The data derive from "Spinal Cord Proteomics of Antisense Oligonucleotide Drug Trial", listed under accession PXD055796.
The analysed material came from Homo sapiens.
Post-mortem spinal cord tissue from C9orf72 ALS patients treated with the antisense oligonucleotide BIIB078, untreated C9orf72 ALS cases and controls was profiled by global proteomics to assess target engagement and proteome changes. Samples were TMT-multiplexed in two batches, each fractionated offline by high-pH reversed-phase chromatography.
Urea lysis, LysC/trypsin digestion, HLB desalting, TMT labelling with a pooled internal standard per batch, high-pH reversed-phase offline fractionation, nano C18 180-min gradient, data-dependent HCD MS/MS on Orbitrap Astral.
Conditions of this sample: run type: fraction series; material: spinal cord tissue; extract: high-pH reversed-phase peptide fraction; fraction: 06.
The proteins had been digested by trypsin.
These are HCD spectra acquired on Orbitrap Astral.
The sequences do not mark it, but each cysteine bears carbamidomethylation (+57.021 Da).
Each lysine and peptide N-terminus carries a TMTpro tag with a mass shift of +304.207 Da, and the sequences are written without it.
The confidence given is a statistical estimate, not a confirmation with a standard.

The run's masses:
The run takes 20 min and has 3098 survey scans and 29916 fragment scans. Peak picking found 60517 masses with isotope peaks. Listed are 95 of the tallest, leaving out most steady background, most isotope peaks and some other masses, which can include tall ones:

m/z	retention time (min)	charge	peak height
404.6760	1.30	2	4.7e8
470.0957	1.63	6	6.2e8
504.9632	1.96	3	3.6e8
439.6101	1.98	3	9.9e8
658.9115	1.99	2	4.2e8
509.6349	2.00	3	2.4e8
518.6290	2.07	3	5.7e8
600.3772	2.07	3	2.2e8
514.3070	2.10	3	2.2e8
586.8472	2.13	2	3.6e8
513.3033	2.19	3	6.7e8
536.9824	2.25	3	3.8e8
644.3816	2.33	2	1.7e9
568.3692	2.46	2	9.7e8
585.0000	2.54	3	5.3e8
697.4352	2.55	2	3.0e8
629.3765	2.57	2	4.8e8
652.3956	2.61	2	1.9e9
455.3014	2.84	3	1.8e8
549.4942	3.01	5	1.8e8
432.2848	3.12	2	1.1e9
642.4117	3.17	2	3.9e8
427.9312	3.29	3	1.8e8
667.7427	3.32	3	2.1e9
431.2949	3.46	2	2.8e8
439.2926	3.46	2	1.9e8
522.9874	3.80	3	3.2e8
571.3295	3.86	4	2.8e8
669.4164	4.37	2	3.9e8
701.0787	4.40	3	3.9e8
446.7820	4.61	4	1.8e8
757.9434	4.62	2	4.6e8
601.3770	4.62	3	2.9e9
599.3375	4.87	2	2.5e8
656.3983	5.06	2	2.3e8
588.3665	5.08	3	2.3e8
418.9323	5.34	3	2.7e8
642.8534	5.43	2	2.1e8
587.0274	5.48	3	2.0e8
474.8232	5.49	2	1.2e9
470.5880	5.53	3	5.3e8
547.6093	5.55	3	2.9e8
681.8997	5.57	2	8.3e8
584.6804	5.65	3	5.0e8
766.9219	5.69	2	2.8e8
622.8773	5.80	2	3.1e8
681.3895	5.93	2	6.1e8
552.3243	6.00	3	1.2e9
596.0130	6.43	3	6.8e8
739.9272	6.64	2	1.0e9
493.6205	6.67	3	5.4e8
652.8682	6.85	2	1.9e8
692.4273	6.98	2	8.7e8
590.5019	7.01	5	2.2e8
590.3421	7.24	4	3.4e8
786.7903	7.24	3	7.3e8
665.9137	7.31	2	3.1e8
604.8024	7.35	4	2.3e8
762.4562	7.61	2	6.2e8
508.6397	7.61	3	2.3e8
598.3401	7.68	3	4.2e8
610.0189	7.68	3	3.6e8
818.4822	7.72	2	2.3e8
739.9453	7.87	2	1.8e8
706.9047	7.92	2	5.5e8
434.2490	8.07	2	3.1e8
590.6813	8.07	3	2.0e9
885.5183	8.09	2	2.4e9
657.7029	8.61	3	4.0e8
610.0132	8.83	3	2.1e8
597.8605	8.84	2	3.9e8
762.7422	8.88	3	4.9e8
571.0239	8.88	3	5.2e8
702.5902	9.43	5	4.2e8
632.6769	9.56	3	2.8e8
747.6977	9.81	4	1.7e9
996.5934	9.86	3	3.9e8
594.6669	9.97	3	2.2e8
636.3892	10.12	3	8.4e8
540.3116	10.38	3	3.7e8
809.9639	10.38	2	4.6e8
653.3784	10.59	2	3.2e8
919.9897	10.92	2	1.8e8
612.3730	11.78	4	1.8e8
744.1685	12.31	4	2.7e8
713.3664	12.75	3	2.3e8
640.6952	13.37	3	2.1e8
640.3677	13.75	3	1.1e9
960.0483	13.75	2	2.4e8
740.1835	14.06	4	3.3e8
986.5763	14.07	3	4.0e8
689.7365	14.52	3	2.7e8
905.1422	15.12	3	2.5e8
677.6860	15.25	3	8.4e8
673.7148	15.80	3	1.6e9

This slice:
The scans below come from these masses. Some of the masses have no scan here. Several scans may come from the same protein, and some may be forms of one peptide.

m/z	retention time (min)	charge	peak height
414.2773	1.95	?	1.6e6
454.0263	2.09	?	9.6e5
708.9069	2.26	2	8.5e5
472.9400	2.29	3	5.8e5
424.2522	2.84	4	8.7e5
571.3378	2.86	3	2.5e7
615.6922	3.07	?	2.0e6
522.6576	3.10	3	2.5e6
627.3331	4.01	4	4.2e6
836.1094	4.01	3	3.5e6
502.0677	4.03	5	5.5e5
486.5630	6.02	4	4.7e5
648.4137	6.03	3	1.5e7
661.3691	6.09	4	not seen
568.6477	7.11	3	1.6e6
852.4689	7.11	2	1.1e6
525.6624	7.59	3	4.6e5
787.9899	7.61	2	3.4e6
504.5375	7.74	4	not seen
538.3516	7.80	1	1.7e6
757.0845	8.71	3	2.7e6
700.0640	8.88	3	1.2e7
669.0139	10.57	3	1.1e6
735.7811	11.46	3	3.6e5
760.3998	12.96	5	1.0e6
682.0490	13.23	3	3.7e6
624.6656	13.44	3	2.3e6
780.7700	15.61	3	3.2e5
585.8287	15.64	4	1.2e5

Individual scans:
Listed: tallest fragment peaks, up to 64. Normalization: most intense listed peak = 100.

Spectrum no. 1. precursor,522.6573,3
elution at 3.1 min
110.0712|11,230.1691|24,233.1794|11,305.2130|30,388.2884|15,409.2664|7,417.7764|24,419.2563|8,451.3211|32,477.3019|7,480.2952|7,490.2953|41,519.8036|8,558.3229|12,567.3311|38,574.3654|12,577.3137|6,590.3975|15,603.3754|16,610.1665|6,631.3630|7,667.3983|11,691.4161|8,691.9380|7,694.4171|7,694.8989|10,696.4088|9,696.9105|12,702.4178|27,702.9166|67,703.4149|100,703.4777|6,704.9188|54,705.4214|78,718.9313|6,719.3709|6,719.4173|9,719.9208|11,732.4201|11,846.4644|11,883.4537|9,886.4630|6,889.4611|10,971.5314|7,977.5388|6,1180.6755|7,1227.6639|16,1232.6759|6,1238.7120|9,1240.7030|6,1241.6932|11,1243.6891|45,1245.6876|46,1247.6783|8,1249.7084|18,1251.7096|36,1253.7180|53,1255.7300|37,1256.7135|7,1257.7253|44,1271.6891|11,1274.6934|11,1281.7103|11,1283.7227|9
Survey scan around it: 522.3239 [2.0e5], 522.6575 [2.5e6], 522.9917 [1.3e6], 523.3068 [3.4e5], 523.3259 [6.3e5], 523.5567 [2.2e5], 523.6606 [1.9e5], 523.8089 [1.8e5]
Assignments:
y1 +K	451.3211
y4++ +NIR	417.7764
y7++ +ALE	574.3654
b1 +N	419.2563
b2 +A	490.2953
b3 +L	603.3754
b4 +E	732.4201
b5 +N	846.4644
b7++ +IR	558.3229
y2-NH3	590.3975
y3-NH3	703.4777
y4-NH3++	409.2664
cleaved tag	305.2130
Rank 1: NALENIRK
Conf.: 99%

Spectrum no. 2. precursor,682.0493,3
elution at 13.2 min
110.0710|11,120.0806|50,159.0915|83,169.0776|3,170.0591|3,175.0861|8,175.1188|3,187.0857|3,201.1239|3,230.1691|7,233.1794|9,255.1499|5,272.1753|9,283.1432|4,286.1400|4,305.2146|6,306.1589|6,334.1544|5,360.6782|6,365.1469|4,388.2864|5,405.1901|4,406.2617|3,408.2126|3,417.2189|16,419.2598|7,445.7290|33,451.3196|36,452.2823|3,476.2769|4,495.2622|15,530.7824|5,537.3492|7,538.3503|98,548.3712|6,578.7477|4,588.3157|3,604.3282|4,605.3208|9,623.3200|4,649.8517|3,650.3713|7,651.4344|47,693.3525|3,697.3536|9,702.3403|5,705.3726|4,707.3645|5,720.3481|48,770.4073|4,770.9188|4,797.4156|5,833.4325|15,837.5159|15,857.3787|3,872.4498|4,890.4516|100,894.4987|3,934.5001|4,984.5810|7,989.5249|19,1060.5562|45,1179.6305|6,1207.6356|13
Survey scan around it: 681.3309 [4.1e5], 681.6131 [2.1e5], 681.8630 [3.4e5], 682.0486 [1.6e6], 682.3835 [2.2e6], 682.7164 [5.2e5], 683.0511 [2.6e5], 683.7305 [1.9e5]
Assignments:
y1 +K	451.3196
y2 +S	538.3503
y3 +I	651.4344
y4 +W	837.5159
y5 +F	984.5810
b1 +N	419.2598
b2 +G	476.2769
b3 +E	605.3208
b4 +D	720.3481
b5 +L	833.4325
b6 +G	890.4516
b7 +V	989.5249
b8 +A	1060.5562
b9 +F	1207.6356
b4-H2O	702.3403
b6-H2O	872.4498
a9	1179.6305
int IS	201.1239
int DLG	286.1400
int FW-CO	306.1589
int FW	334.1544
int AFW	405.1901
imm. F	120.0806
imm. W	159.0915
cleaved tag	305.2146
Rank 1: NGEDLGVAFWISK
Conf.: 99%

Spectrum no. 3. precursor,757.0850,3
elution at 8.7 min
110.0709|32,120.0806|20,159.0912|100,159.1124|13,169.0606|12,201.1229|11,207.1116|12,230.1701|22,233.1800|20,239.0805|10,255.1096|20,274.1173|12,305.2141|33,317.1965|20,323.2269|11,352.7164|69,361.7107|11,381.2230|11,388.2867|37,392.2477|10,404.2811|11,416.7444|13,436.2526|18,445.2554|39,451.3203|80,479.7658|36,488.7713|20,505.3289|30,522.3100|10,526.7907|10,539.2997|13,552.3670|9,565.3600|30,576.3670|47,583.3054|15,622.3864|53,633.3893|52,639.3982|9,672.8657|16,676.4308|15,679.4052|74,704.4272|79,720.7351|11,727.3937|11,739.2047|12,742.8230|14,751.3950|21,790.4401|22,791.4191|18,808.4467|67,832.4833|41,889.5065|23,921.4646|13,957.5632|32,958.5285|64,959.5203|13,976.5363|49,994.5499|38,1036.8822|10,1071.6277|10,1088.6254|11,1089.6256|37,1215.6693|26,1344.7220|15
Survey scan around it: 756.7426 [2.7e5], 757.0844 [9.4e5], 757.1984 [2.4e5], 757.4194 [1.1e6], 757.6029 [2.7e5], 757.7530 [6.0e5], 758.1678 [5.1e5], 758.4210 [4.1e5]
Assignments: no assignments
Rank 1: unidentified

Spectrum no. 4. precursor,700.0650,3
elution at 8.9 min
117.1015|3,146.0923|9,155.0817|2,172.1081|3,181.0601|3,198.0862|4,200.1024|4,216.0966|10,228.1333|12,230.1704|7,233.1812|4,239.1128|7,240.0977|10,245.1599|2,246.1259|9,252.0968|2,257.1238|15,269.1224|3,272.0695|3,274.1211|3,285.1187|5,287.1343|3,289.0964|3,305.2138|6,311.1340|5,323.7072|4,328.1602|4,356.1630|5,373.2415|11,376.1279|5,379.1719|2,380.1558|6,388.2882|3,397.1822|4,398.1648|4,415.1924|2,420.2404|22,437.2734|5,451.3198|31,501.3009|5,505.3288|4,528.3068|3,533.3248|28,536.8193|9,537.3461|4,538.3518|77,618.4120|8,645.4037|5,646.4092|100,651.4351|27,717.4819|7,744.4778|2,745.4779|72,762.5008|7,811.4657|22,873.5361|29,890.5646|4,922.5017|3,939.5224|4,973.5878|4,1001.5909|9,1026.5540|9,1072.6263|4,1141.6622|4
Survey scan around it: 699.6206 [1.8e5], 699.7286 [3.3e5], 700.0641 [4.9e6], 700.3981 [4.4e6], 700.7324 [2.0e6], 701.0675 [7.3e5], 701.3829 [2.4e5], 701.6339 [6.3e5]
Assignments:
y1 +K	451.3198
y2 +S	538.3518
y3 +L	651.4351
y4 +C	811.4657
y5 +Q	939.5224
y6 +S	1026.5540
b1 +D	420.2404
b2 +L	533.3248
b3 +L	646.4092
b4 +V	745.4779
b5 +Q	873.5361
b6 +Q	1001.5909
b7 +A	1072.6263
y5-NH3	922.5017
b8-H2O	1141.6622
a2	505.3288
a3	618.4120
a4	717.4819
int QA-CO	172.1081
int SQ-H2O	198.0862
int QA	200.1024
int SQ	216.0966
int VQ	228.1333
int CL-CO	246.1259
int QQ	257.1238
int QAS-H2O	269.1224
int CL	274.1211
int QAS	287.1343
int QC	289.0964
int QQA	328.1602
int SQC	376.1279
int QQAS	415.1924
cleaved tag	305.2138
Rank 1: DLLVQQASQCLSK
Conf.: 99%

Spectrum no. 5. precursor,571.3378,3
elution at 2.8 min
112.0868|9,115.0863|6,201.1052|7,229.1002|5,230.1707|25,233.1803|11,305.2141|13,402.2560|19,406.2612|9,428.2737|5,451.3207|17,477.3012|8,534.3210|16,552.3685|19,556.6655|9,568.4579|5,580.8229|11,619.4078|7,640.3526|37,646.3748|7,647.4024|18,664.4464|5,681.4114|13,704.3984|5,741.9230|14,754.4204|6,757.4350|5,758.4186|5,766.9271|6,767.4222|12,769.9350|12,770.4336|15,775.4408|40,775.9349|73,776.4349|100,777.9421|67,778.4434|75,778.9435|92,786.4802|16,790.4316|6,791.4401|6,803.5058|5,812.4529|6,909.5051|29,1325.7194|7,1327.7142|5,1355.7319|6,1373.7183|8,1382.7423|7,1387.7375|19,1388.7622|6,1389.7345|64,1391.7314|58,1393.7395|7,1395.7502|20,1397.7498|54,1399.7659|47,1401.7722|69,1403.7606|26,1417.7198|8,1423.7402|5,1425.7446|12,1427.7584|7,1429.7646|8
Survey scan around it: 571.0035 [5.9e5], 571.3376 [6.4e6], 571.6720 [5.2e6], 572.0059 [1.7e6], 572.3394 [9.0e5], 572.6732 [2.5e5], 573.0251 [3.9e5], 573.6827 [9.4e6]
Assignments:
y1 +K	451.3207
y2 +T	552.3685
y3 +E	681.4114
y4 +M	812.4529
y5 +P	909.5051
b1 +T	406.2612
b2 +A	477.3012
b3 +G	534.3210
b4 +L	647.4024
b5 +R	803.5058
b5++	402.2560
b8++ +PME	580.8229
b5-NH3	786.4802
a4	619.4078
imm. R-NH3	112.0868
cleaved tag	305.2141
Rank 1: TAGLRPMETK
Conf.: 90%

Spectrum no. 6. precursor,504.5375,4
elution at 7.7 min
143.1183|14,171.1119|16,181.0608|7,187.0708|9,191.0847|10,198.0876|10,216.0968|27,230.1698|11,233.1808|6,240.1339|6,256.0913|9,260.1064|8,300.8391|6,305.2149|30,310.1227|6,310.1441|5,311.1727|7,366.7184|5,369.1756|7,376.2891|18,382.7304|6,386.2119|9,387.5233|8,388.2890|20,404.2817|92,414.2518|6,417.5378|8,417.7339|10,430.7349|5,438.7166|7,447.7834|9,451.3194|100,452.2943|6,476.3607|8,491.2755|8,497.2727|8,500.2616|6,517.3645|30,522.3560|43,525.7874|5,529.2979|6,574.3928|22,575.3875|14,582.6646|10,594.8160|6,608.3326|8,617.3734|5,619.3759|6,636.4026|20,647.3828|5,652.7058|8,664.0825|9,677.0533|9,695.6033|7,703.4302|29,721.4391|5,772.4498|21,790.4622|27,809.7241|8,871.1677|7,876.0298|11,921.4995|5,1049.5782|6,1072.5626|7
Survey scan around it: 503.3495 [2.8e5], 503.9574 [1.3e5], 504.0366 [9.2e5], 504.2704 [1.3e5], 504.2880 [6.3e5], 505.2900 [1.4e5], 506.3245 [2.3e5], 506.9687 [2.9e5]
Assignments:
y1 +K	451.3194
y2 +A	522.3560
y3 +N	636.4026
y4++ +Q	382.7304
b1 +V	404.2817
b2 +L	517.3645
b3 +G	574.3928
b4 +E	703.4302
b5 +S	790.4622
b6 +M	921.4995
b8 +AG	1049.5782
y3-NH3	619.3759
y5-NH3++	417.7339
b5-H2O	772.4498
a1	376.2891
int LG-CO	143.1183
int LG	171.1119
int GE	187.0708
int SQ-H2O	198.0876
int SQ	216.0968
int MAG	260.1064
cleaved tag	305.2149
Rank 1: VLGESMAGISQNAK with an M+2 precursor
Conf.: 99%

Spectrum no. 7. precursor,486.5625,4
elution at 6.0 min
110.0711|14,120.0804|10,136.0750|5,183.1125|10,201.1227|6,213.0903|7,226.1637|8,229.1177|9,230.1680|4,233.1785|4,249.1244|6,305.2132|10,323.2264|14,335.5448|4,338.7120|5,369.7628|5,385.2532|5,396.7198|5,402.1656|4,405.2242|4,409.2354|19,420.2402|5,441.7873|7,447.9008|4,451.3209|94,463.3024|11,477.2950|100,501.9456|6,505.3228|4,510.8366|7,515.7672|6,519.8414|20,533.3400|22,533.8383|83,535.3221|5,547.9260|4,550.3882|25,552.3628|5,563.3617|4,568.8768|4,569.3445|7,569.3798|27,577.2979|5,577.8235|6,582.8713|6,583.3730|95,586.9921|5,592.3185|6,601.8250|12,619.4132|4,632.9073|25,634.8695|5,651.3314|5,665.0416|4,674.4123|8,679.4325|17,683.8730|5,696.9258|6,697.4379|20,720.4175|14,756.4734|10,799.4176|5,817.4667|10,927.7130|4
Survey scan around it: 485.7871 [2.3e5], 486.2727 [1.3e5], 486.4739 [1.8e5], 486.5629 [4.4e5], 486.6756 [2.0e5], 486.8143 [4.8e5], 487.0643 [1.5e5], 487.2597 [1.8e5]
Assignments:
y1 +K	451.3209
y1++	226.1637
y2 +V	550.3882
y3 +E	679.4325
b3++ +KSE	477.2950
b4++ +L	533.8383
b5++ +V	583.3730
b6++ +V	632.9073
b7++ +E	697.4379
int VE-CO	201.1227
int VE	229.1177
cleaved tag	305.2132
Rank 1: KSELVVEVK
Conf.: 98%

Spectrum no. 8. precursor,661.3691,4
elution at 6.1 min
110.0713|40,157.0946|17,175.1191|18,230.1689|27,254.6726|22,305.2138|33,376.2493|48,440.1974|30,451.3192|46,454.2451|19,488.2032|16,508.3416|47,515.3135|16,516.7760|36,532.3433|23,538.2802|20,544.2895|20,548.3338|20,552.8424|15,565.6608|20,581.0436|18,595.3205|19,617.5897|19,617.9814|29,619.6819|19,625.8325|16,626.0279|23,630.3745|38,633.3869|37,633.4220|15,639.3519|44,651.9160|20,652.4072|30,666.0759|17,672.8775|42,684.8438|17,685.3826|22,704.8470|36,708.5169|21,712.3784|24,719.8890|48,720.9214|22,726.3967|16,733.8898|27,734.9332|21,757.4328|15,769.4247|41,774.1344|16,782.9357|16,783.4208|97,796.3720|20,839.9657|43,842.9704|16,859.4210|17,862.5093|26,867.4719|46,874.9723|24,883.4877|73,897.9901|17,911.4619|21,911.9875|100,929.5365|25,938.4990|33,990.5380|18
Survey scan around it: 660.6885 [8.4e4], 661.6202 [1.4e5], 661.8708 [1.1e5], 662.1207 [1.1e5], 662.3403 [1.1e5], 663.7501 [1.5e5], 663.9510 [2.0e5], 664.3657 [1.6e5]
Assignments:
y1 +K	451.3192
y2 +G	508.3416
y2++	254.6726
b1 +A	376.2493
b4 +PPD	685.3826
b12++	733.8898
b13++ +V	783.4208
b14++ +L	839.9657
b15++ +S	883.4877
b16++ +G	911.9875
b15-NH3++	874.9723
cleaved tag	305.2138
Rank 1: APPDGMSGPRPVVLSGPSGAGK
Conf.: 90%

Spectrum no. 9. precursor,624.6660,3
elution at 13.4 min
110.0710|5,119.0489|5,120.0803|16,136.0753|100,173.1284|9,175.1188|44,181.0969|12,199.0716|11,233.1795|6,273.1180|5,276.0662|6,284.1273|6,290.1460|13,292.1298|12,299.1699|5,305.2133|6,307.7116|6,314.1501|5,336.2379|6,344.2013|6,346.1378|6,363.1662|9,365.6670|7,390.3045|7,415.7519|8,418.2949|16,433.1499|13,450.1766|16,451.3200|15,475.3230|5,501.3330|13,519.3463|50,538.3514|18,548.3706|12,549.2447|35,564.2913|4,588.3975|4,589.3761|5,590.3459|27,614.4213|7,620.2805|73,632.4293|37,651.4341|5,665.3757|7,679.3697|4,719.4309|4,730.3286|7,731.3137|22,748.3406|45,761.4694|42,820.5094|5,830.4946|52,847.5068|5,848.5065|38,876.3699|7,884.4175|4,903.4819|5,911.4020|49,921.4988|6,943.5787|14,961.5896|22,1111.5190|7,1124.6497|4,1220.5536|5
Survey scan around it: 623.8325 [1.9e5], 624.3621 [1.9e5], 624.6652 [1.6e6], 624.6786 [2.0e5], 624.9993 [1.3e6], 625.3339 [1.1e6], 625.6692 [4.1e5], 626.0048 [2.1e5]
Assignments:
y1 +R	175.1188
y2 +D	290.1460
y3 +C	450.1766
y4 +V	549.2447
y5 +A	620.2805
y6 +Q	748.3406
y7 +Y	911.4020
y9 +SL	1111.5190
b1 +L	418.2949
b2 +T	519.3463
b3 +L	632.4293
b4 +E	761.4694
b5 +S	848.5065
b6 +L	961.5896
b7 +Y	1124.6497
y2-NH3	273.1180
y3-NH3	433.1499
y6-H2O	730.3286
y6-NH3	731.3137
y6-H2O++	365.6670
b2-H2O	501.3330
b3-H2O	614.4213
b5-H2O	830.4946
b6-H2O	943.5787
a1	390.3045
a5	820.5094
int CD	276.0662
int YQ	292.1298
int QAV	299.1699
int YQA	363.1662
imm. Y	136.0753
cleaved tag	305.2133
Rank 1: LTLESLYQAVCDR
Conf.: 99%

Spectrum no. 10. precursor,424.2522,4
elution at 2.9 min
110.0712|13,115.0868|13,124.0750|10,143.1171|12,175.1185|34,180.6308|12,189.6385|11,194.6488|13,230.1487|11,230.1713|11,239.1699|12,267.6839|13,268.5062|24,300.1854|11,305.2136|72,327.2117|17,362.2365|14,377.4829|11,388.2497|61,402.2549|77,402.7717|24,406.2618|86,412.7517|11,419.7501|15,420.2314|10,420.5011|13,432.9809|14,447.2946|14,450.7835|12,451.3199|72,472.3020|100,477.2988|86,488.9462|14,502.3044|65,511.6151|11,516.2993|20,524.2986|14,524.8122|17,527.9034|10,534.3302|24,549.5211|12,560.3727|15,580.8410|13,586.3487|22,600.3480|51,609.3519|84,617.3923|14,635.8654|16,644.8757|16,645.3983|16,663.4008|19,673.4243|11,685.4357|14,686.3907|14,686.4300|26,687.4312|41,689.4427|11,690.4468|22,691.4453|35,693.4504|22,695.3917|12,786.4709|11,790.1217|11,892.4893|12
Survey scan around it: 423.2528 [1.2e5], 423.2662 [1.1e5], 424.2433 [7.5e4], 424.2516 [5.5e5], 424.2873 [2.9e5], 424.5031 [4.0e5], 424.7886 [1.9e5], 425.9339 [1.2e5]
Against scan 5, this peptide measures about 18.01 Da lighter. Recurring here: that scan's b1, b2, b5++ and y1. Shifted by that mass: that scan's y3 to 663.4008.
Assignments:
y1 +K	451.3199
y2++ +T(-h2o)	267.6839
y3 +E	663.4008
y6++ +RPM	524.2986
y7++ +L	580.8410
y8++ +G	609.3519
y9++ +A	644.8757
b1 +T	406.2618
b2 +A	477.2988
b5++ +GLR	402.2549
b6++ +P	450.7835
b7++ +M	516.2993
y3-H2O	645.3983
y8-H2O++	600.3480
y9-H2O++	635.8654
b5-NH3	786.4709
prec-H2O++++	419.7501
int GLR	327.2117
cleaved tag	305.2136
Rank 1: TAGLRPMET(-h2o)K
Conf.: 80%
Other candidates: TAGLRPME(-h2o)TK, probability 10%
The doubt is over which residue is modified.

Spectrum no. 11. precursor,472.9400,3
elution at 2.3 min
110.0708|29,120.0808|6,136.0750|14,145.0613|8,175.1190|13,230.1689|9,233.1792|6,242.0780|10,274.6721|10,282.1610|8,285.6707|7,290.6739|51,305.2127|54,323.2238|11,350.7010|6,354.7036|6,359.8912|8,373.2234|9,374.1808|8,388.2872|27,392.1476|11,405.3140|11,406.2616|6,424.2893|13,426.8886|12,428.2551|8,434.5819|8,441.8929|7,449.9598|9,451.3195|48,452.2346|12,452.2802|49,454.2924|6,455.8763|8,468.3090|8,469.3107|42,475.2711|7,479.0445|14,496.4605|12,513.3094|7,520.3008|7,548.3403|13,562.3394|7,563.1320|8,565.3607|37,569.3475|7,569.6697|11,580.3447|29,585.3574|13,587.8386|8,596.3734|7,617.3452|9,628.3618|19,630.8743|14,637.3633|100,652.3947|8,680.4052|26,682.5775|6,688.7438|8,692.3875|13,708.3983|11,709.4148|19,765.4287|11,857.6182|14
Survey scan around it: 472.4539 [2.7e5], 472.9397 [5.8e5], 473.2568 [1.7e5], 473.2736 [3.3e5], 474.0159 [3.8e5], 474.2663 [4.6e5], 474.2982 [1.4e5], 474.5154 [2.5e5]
Assignments:
y1 +K	451.3195
y2 +N	565.3607
y3 +S	652.3947
y4 +G	709.4148
b1 +F	452.2802
b2 +Q	580.3447
b3 +G	637.3633
b4 +A	708.3983
b5 +G	765.4287
y2-NH3	548.3403
y2-NH3++	274.6721
y4-NH3	692.3875
a1	424.2893
a4	680.4052
imm. F	120.0808
cleaved tag	305.2127
Rank 1: FQGAGSNK
Conf.: 99%

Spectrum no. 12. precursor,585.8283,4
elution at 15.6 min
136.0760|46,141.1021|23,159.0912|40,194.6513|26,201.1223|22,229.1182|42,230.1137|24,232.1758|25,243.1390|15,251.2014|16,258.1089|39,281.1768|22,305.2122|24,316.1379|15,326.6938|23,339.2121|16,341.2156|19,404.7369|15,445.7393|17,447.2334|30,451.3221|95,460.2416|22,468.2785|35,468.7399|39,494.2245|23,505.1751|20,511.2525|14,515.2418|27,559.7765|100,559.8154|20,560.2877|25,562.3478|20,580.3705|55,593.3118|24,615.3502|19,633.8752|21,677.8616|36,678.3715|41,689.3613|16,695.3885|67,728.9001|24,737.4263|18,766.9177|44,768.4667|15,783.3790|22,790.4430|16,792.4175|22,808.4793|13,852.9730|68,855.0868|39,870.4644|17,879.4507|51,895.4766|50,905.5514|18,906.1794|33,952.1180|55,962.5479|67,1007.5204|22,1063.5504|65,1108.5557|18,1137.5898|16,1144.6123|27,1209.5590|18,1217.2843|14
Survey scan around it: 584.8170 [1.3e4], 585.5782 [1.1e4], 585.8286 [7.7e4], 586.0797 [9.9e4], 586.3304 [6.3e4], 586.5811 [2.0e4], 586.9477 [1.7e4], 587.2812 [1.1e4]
Assignments:
y1 +K	451.3221
y2 +E	580.3705
y3 +D	695.3885
y4 +I	808.4793
y4++	404.7369
b1 +Y	468.2785
b2 +F	615.3502
b4 +YT	879.4507
b6 +GA	1007.5204
y2-H2O	562.3478
y3-NH3	678.3715
int TGA	230.1137
int GAE	258.1089
imm. Y	136.0760
Rank 1: YFYTGAEILGLIDEK
Conf.: 99%

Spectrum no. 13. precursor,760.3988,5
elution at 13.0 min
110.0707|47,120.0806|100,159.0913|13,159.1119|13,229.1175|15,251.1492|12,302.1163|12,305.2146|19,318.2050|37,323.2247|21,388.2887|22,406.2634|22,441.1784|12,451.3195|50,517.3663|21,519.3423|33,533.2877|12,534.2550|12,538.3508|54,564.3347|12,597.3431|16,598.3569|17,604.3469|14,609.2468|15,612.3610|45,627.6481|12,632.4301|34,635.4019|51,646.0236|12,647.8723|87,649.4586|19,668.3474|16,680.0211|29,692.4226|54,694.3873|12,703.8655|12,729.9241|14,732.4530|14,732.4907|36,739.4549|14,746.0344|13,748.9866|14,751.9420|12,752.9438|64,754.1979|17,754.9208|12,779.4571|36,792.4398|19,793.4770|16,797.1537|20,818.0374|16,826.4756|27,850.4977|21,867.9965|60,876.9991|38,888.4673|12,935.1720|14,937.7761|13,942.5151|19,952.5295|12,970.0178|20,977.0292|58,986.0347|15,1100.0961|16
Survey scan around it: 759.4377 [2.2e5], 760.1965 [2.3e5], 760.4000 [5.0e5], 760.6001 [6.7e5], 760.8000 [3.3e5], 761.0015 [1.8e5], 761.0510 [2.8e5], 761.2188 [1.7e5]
Assignments:
y1 +K	451.3195
y2 +S	538.3508
y3 +P	635.4019
y3++	318.2050
y4 +G	692.4226
y5 +S	779.4571
y6 +A	850.4977
b2 +LV	517.3663
b4 +SQ	732.4530
b9++	612.3610
b10++ +A	647.8723
b12++ +PI	752.9438
b13++ +F	826.4756
b14++ +T	876.9991
b15++ +M	942.5151
b16++ +S	986.0347
b18++ +VE	1100.0961
b14-H2O++	867.9965
b16-H2O++	977.0292
int VE	229.1175
imm. H	110.0707
imm. F	120.0806
cleaved tag	305.2146
Rank 1: LVSQTGPVHAPIFTMSVEVDGNSFEASGPSK with an M+1 precursor
Conf.: 98%

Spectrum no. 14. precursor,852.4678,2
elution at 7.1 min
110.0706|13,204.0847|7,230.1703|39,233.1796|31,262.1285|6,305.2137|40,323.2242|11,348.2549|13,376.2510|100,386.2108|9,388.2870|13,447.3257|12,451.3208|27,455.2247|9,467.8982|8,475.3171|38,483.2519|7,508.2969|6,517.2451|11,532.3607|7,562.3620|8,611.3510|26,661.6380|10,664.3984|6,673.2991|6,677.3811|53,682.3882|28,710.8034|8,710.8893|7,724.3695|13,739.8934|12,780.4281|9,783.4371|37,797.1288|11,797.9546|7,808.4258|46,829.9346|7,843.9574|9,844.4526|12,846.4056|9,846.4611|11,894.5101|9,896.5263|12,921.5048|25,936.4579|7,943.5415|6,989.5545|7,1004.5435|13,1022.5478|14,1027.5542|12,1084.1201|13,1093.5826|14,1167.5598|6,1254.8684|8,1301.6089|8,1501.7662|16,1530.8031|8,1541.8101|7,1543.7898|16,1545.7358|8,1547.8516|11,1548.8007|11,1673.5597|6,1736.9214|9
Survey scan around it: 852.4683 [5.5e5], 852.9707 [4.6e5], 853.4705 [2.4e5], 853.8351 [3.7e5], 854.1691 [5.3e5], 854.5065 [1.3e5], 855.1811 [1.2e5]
Assignments:
y1 +K	451.3208
y2 +C	611.3510
y3 +A	682.3882
y4 +T	783.4371
y5 +L	896.5263
y6 +M	1027.5542
b1 +A	376.2510
b2 +V	475.3171
b3 +S	562.3620
b4 +D	677.3811
b5 +M	808.4258
b6 +L	921.5048
b7 +T	1022.5478
b8 +A	1093.5826
b7-H2O	1004.5435
a1	348.2549
a2	447.3257
a5	780.4281
prec-NH3++	843.9574
cleaved tag	305.2137
prec-NH3++ isotope	844.4526
Rank 1: AVSDMLTACK
Conf.: 99%

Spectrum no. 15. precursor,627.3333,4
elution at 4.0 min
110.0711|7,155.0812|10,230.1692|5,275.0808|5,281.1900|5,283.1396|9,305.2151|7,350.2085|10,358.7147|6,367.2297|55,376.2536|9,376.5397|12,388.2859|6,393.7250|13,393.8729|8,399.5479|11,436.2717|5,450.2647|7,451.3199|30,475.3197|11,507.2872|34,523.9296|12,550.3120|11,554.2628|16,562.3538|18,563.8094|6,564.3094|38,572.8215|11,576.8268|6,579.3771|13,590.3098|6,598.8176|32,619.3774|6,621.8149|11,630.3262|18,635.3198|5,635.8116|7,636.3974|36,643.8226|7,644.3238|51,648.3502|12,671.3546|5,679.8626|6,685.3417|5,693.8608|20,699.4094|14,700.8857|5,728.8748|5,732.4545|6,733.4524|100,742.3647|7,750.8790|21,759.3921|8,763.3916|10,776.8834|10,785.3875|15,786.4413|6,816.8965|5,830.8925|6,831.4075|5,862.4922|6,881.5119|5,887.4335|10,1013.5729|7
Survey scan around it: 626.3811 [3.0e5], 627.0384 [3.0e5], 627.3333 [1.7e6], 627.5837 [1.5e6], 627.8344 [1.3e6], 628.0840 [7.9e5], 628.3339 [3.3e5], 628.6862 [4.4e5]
Assignments:
y1 +K	451.3199
y2 +Q	579.3771
y3 +G	636.3974
y4 +P	733.4524
y4++	367.2297
b1 +A	376.2536
b2 +V	475.3197
b3 +S	562.3538
b4 +H	699.4094
b4++	350.2085
b5 +S	786.4413
b5++	393.7250
b6++ +L	450.2647
b7 +N	1013.5729
b7++	507.2872
b8++ +N	564.3094
b9++ +C	644.3238
b10++ +V	693.8608
b11++ +N	750.8790
b12++ +C	830.8925
b13++ +L	887.4335
y3-NH3	619.3774
y4-NH3++	358.7147
b6-H2O	881.5119
b9-H2O++	635.3198
b9-NH3++	635.8116
b10-NH3++	685.3417
b11-NH3++	742.3647
int PG	155.0812
int NC	275.0808
int PGQ	283.1396
imm. H	110.0711
cleaved tag	305.2151
Rank 1: AVSHSLNNCVNCLPGQK
Conf.: 99%

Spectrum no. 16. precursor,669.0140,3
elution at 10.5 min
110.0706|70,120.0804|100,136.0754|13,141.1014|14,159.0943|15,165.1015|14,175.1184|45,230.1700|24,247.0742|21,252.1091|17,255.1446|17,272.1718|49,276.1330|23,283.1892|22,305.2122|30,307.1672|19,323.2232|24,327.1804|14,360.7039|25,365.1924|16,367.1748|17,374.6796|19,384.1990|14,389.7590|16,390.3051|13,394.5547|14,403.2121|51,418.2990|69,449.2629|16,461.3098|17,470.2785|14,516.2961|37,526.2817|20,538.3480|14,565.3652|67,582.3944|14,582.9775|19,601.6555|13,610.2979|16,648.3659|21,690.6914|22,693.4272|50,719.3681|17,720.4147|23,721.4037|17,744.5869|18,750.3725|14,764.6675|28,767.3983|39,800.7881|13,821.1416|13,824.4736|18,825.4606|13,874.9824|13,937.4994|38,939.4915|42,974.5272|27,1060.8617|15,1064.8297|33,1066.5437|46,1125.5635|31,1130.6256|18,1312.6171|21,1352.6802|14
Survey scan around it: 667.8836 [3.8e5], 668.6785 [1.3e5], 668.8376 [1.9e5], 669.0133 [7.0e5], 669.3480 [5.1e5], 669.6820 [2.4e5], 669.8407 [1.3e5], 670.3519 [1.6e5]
Assignments:
y1 +R	175.1184
y2 +P	272.1718
y3 +M	403.2121
y4 +I	516.2961
y5++ +H	327.1804
y6 +N	767.3983
y6++	384.1990
y8 +GL	937.4994
y9 +E	1066.5437
y11 +MD	1312.6171
b1 +I	418.2990
b2 +F	565.3652
b3 +Q	693.4272
b4 +M	824.4736
b5 +D	939.4915
b7 +EG	1125.5635
b9 +LN	1352.6802
y2-NH3	255.1446
y6-NH3	750.3725
a1	390.3051
int MD	247.0742
int NH	252.1091
int FQ	276.1330
int LNH	365.1924
imm. H	110.0706
imm. F	120.0804
cleaved tag	305.2122
Rank 1: IFQMDEGLNHIMPR
Conf.: 99%

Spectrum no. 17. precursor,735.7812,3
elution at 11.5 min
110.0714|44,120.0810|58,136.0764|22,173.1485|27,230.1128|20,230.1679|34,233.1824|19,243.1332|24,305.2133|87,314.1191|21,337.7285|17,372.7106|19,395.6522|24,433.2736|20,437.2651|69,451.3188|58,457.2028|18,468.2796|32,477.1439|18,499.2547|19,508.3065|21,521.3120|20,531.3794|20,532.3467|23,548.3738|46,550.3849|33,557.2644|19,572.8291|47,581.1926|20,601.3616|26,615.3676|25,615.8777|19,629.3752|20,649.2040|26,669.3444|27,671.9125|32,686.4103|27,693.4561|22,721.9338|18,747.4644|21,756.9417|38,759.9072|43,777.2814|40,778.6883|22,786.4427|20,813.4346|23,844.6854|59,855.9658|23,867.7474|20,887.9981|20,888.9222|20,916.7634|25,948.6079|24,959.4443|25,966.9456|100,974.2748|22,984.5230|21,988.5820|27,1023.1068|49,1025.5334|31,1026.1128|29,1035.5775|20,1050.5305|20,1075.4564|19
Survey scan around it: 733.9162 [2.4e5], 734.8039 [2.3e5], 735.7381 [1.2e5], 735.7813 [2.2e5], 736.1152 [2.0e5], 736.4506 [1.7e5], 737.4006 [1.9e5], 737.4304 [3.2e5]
Assignments:
y1 +K	451.3188
y3 +LE	693.4561
y6 +LAA	948.6079
b1 +Y	468.2796
b3++ +KD	508.3065
b4++ +E	572.8291
b5++ +I	629.3752
b8++ +LAA	756.9417
y4-NH3	747.4644
imm. Y	136.0764
cleaved tag	305.2133
Rank 1: YKDEILAALEK
Conf.: 98%

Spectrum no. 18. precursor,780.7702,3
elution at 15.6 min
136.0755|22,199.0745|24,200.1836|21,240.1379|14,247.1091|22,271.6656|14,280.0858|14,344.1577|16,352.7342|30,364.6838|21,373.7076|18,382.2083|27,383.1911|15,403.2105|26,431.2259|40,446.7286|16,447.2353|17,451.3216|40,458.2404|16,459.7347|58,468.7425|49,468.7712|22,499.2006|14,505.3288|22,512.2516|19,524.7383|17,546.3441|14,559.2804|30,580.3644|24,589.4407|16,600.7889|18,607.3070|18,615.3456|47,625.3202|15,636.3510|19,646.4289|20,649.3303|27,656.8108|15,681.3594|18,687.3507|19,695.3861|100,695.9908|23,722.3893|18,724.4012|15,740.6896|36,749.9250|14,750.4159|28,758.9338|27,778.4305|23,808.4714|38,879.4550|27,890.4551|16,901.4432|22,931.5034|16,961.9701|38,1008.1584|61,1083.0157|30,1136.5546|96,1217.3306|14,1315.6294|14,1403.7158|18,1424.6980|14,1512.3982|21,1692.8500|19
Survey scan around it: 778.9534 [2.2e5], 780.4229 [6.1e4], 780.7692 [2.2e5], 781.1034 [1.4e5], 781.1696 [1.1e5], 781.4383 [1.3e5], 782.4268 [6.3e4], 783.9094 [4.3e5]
The same neutral mass as scan 12, in a different charge state and at about the same time. Shared peaks include scan 12's b2, b4, y1, y2, y3 and y4.
Assignments:
y1 +K	451.3216
y2 +E	580.3644
y3 +D	695.3861
y4 +I	808.4714
b2 +YF	615.3456
b4 +YT	879.4550
b7 +GAE	1136.5546
a3	750.4159
imm. Y	136.0755
Rank 1: YFYTGAEILGLIDEK
Conf.: 99%

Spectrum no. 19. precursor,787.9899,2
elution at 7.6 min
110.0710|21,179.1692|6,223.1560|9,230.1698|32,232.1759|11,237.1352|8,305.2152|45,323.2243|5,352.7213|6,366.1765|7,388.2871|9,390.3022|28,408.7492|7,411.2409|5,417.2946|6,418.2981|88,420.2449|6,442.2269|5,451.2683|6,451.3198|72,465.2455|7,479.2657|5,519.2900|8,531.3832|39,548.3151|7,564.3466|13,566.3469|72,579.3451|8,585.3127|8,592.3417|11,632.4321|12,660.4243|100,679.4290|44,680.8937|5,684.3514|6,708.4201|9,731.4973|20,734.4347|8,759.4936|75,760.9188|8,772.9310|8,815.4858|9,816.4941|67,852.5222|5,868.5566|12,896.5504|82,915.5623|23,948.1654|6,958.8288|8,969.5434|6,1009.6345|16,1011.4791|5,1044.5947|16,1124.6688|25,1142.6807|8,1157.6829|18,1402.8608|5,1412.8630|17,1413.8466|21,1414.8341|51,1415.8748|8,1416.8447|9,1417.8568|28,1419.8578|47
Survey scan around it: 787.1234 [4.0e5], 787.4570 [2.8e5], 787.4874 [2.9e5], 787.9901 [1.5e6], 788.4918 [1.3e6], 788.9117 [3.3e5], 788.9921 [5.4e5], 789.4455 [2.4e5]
Assignments:
y1 +K	451.3198
y2 +D	566.3469
y3 +I	679.4290
y4 +H	816.4941
y4++	408.7492
y5 +V	915.5623
y6 +E	1044.5947
y7 +L	1157.6829
y7++	579.3451
b1 +I	418.2981
b2 +L	531.3832
b3 +E	660.4243
b4 +V	759.4936
b5 +H	896.5504
b6 +I	1009.6345
b7 +D	1124.6688
a1	390.3022
a3	632.4321
a4	731.4973
a5	868.5566
int VH	237.1352
int EVH	366.1765
int VHID	465.2455
imm. H	110.0710
cleaved tag	305.2152
Rank 1: ILEVHIDK
Conf.: 99%

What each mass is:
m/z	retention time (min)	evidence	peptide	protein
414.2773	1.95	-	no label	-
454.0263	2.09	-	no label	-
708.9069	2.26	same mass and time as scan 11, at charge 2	FQGAGSNK	ILF3
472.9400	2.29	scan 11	FQGAGSNK	ILF3
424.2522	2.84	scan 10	TAGLRPMET(-h2o)K (site uncertain)	NMT1
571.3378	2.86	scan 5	TAGLRPMETK	NMT1
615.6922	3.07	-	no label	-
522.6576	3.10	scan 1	NALENIRK	CRYL1
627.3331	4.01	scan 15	AVSHSLNNCVNCLPGQK	TLN2
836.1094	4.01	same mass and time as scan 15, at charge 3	AVSHSLNNCVNCLPGQK	TLN2
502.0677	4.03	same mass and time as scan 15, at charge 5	AVSHSLNNCVNCLPGQK	TLN2
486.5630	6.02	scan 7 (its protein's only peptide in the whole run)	KSELVVEVK	MCAM (rests on one peptide)
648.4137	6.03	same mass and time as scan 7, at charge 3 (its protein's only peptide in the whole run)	KSELVVEVK	MCAM (rests on one peptide)
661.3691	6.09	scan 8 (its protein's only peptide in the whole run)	APPDGMSGPRPVVLSGPSGAGK	GUK1 (or a close relative) (rests on one peptide)
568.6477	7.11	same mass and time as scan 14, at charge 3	AVSDMLTACK	TLN2
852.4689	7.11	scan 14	AVSDMLTACK	TLN2
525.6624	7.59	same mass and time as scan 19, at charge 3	ILEVHIDK	DNAJA1
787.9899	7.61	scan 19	ILEVHIDK	DNAJA1
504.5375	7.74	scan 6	VLGESMAGISQNAK with an M+2 precursor	TLN2
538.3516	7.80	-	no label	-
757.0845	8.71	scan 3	no label	-
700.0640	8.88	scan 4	DLLVQQASQCLSK	HNRNPUL2
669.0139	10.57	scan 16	IFQMDEGLNHIMPR	USP4
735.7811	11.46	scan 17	YKDEILAALEK	PLXNA1
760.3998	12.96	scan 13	LVSQTGPVHAPIFTMSVEVDGNSFEASGPSK with an M+1 precursor	ILF3
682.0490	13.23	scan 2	NGEDLGVAFWISK	HNRNPUL2
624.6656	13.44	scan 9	LTLESLYQAVCDR	USP4
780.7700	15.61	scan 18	YFYTGAEILGLIDEK	SPTB
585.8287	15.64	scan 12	YFYTGAEILGLIDEK	SPTB

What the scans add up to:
- Scans 2 and 4: 2 peptides of Heterogeneous nuclear ribonucleoprotein U-like protein 2 (HNRNPUL2, Q1KMD3). These scans cover residues 379-391 and 509-521 of its 747 residues.
- Scans 6, 14 and 15: 3 peptides of Talin-2 (TLN2, Q9Y4G6). These scans cover residues 1193-1209, 1404-1417 and 2212-2221 of its 2542 residues.
- Scans 9 and 16: 2 peptides of Ubiquitin carboxyl-terminal hydrolase 4 (USP4, Q13107). These scans cover residues 546-559 and 614-626 of its 963 residues.
- Scans 11 and 13: 2 peptides of Interleukin enhancer-binding factor 3 (ILF3, Q12906). These scans cover residues 420-450 and 566-573 of its 894 residues.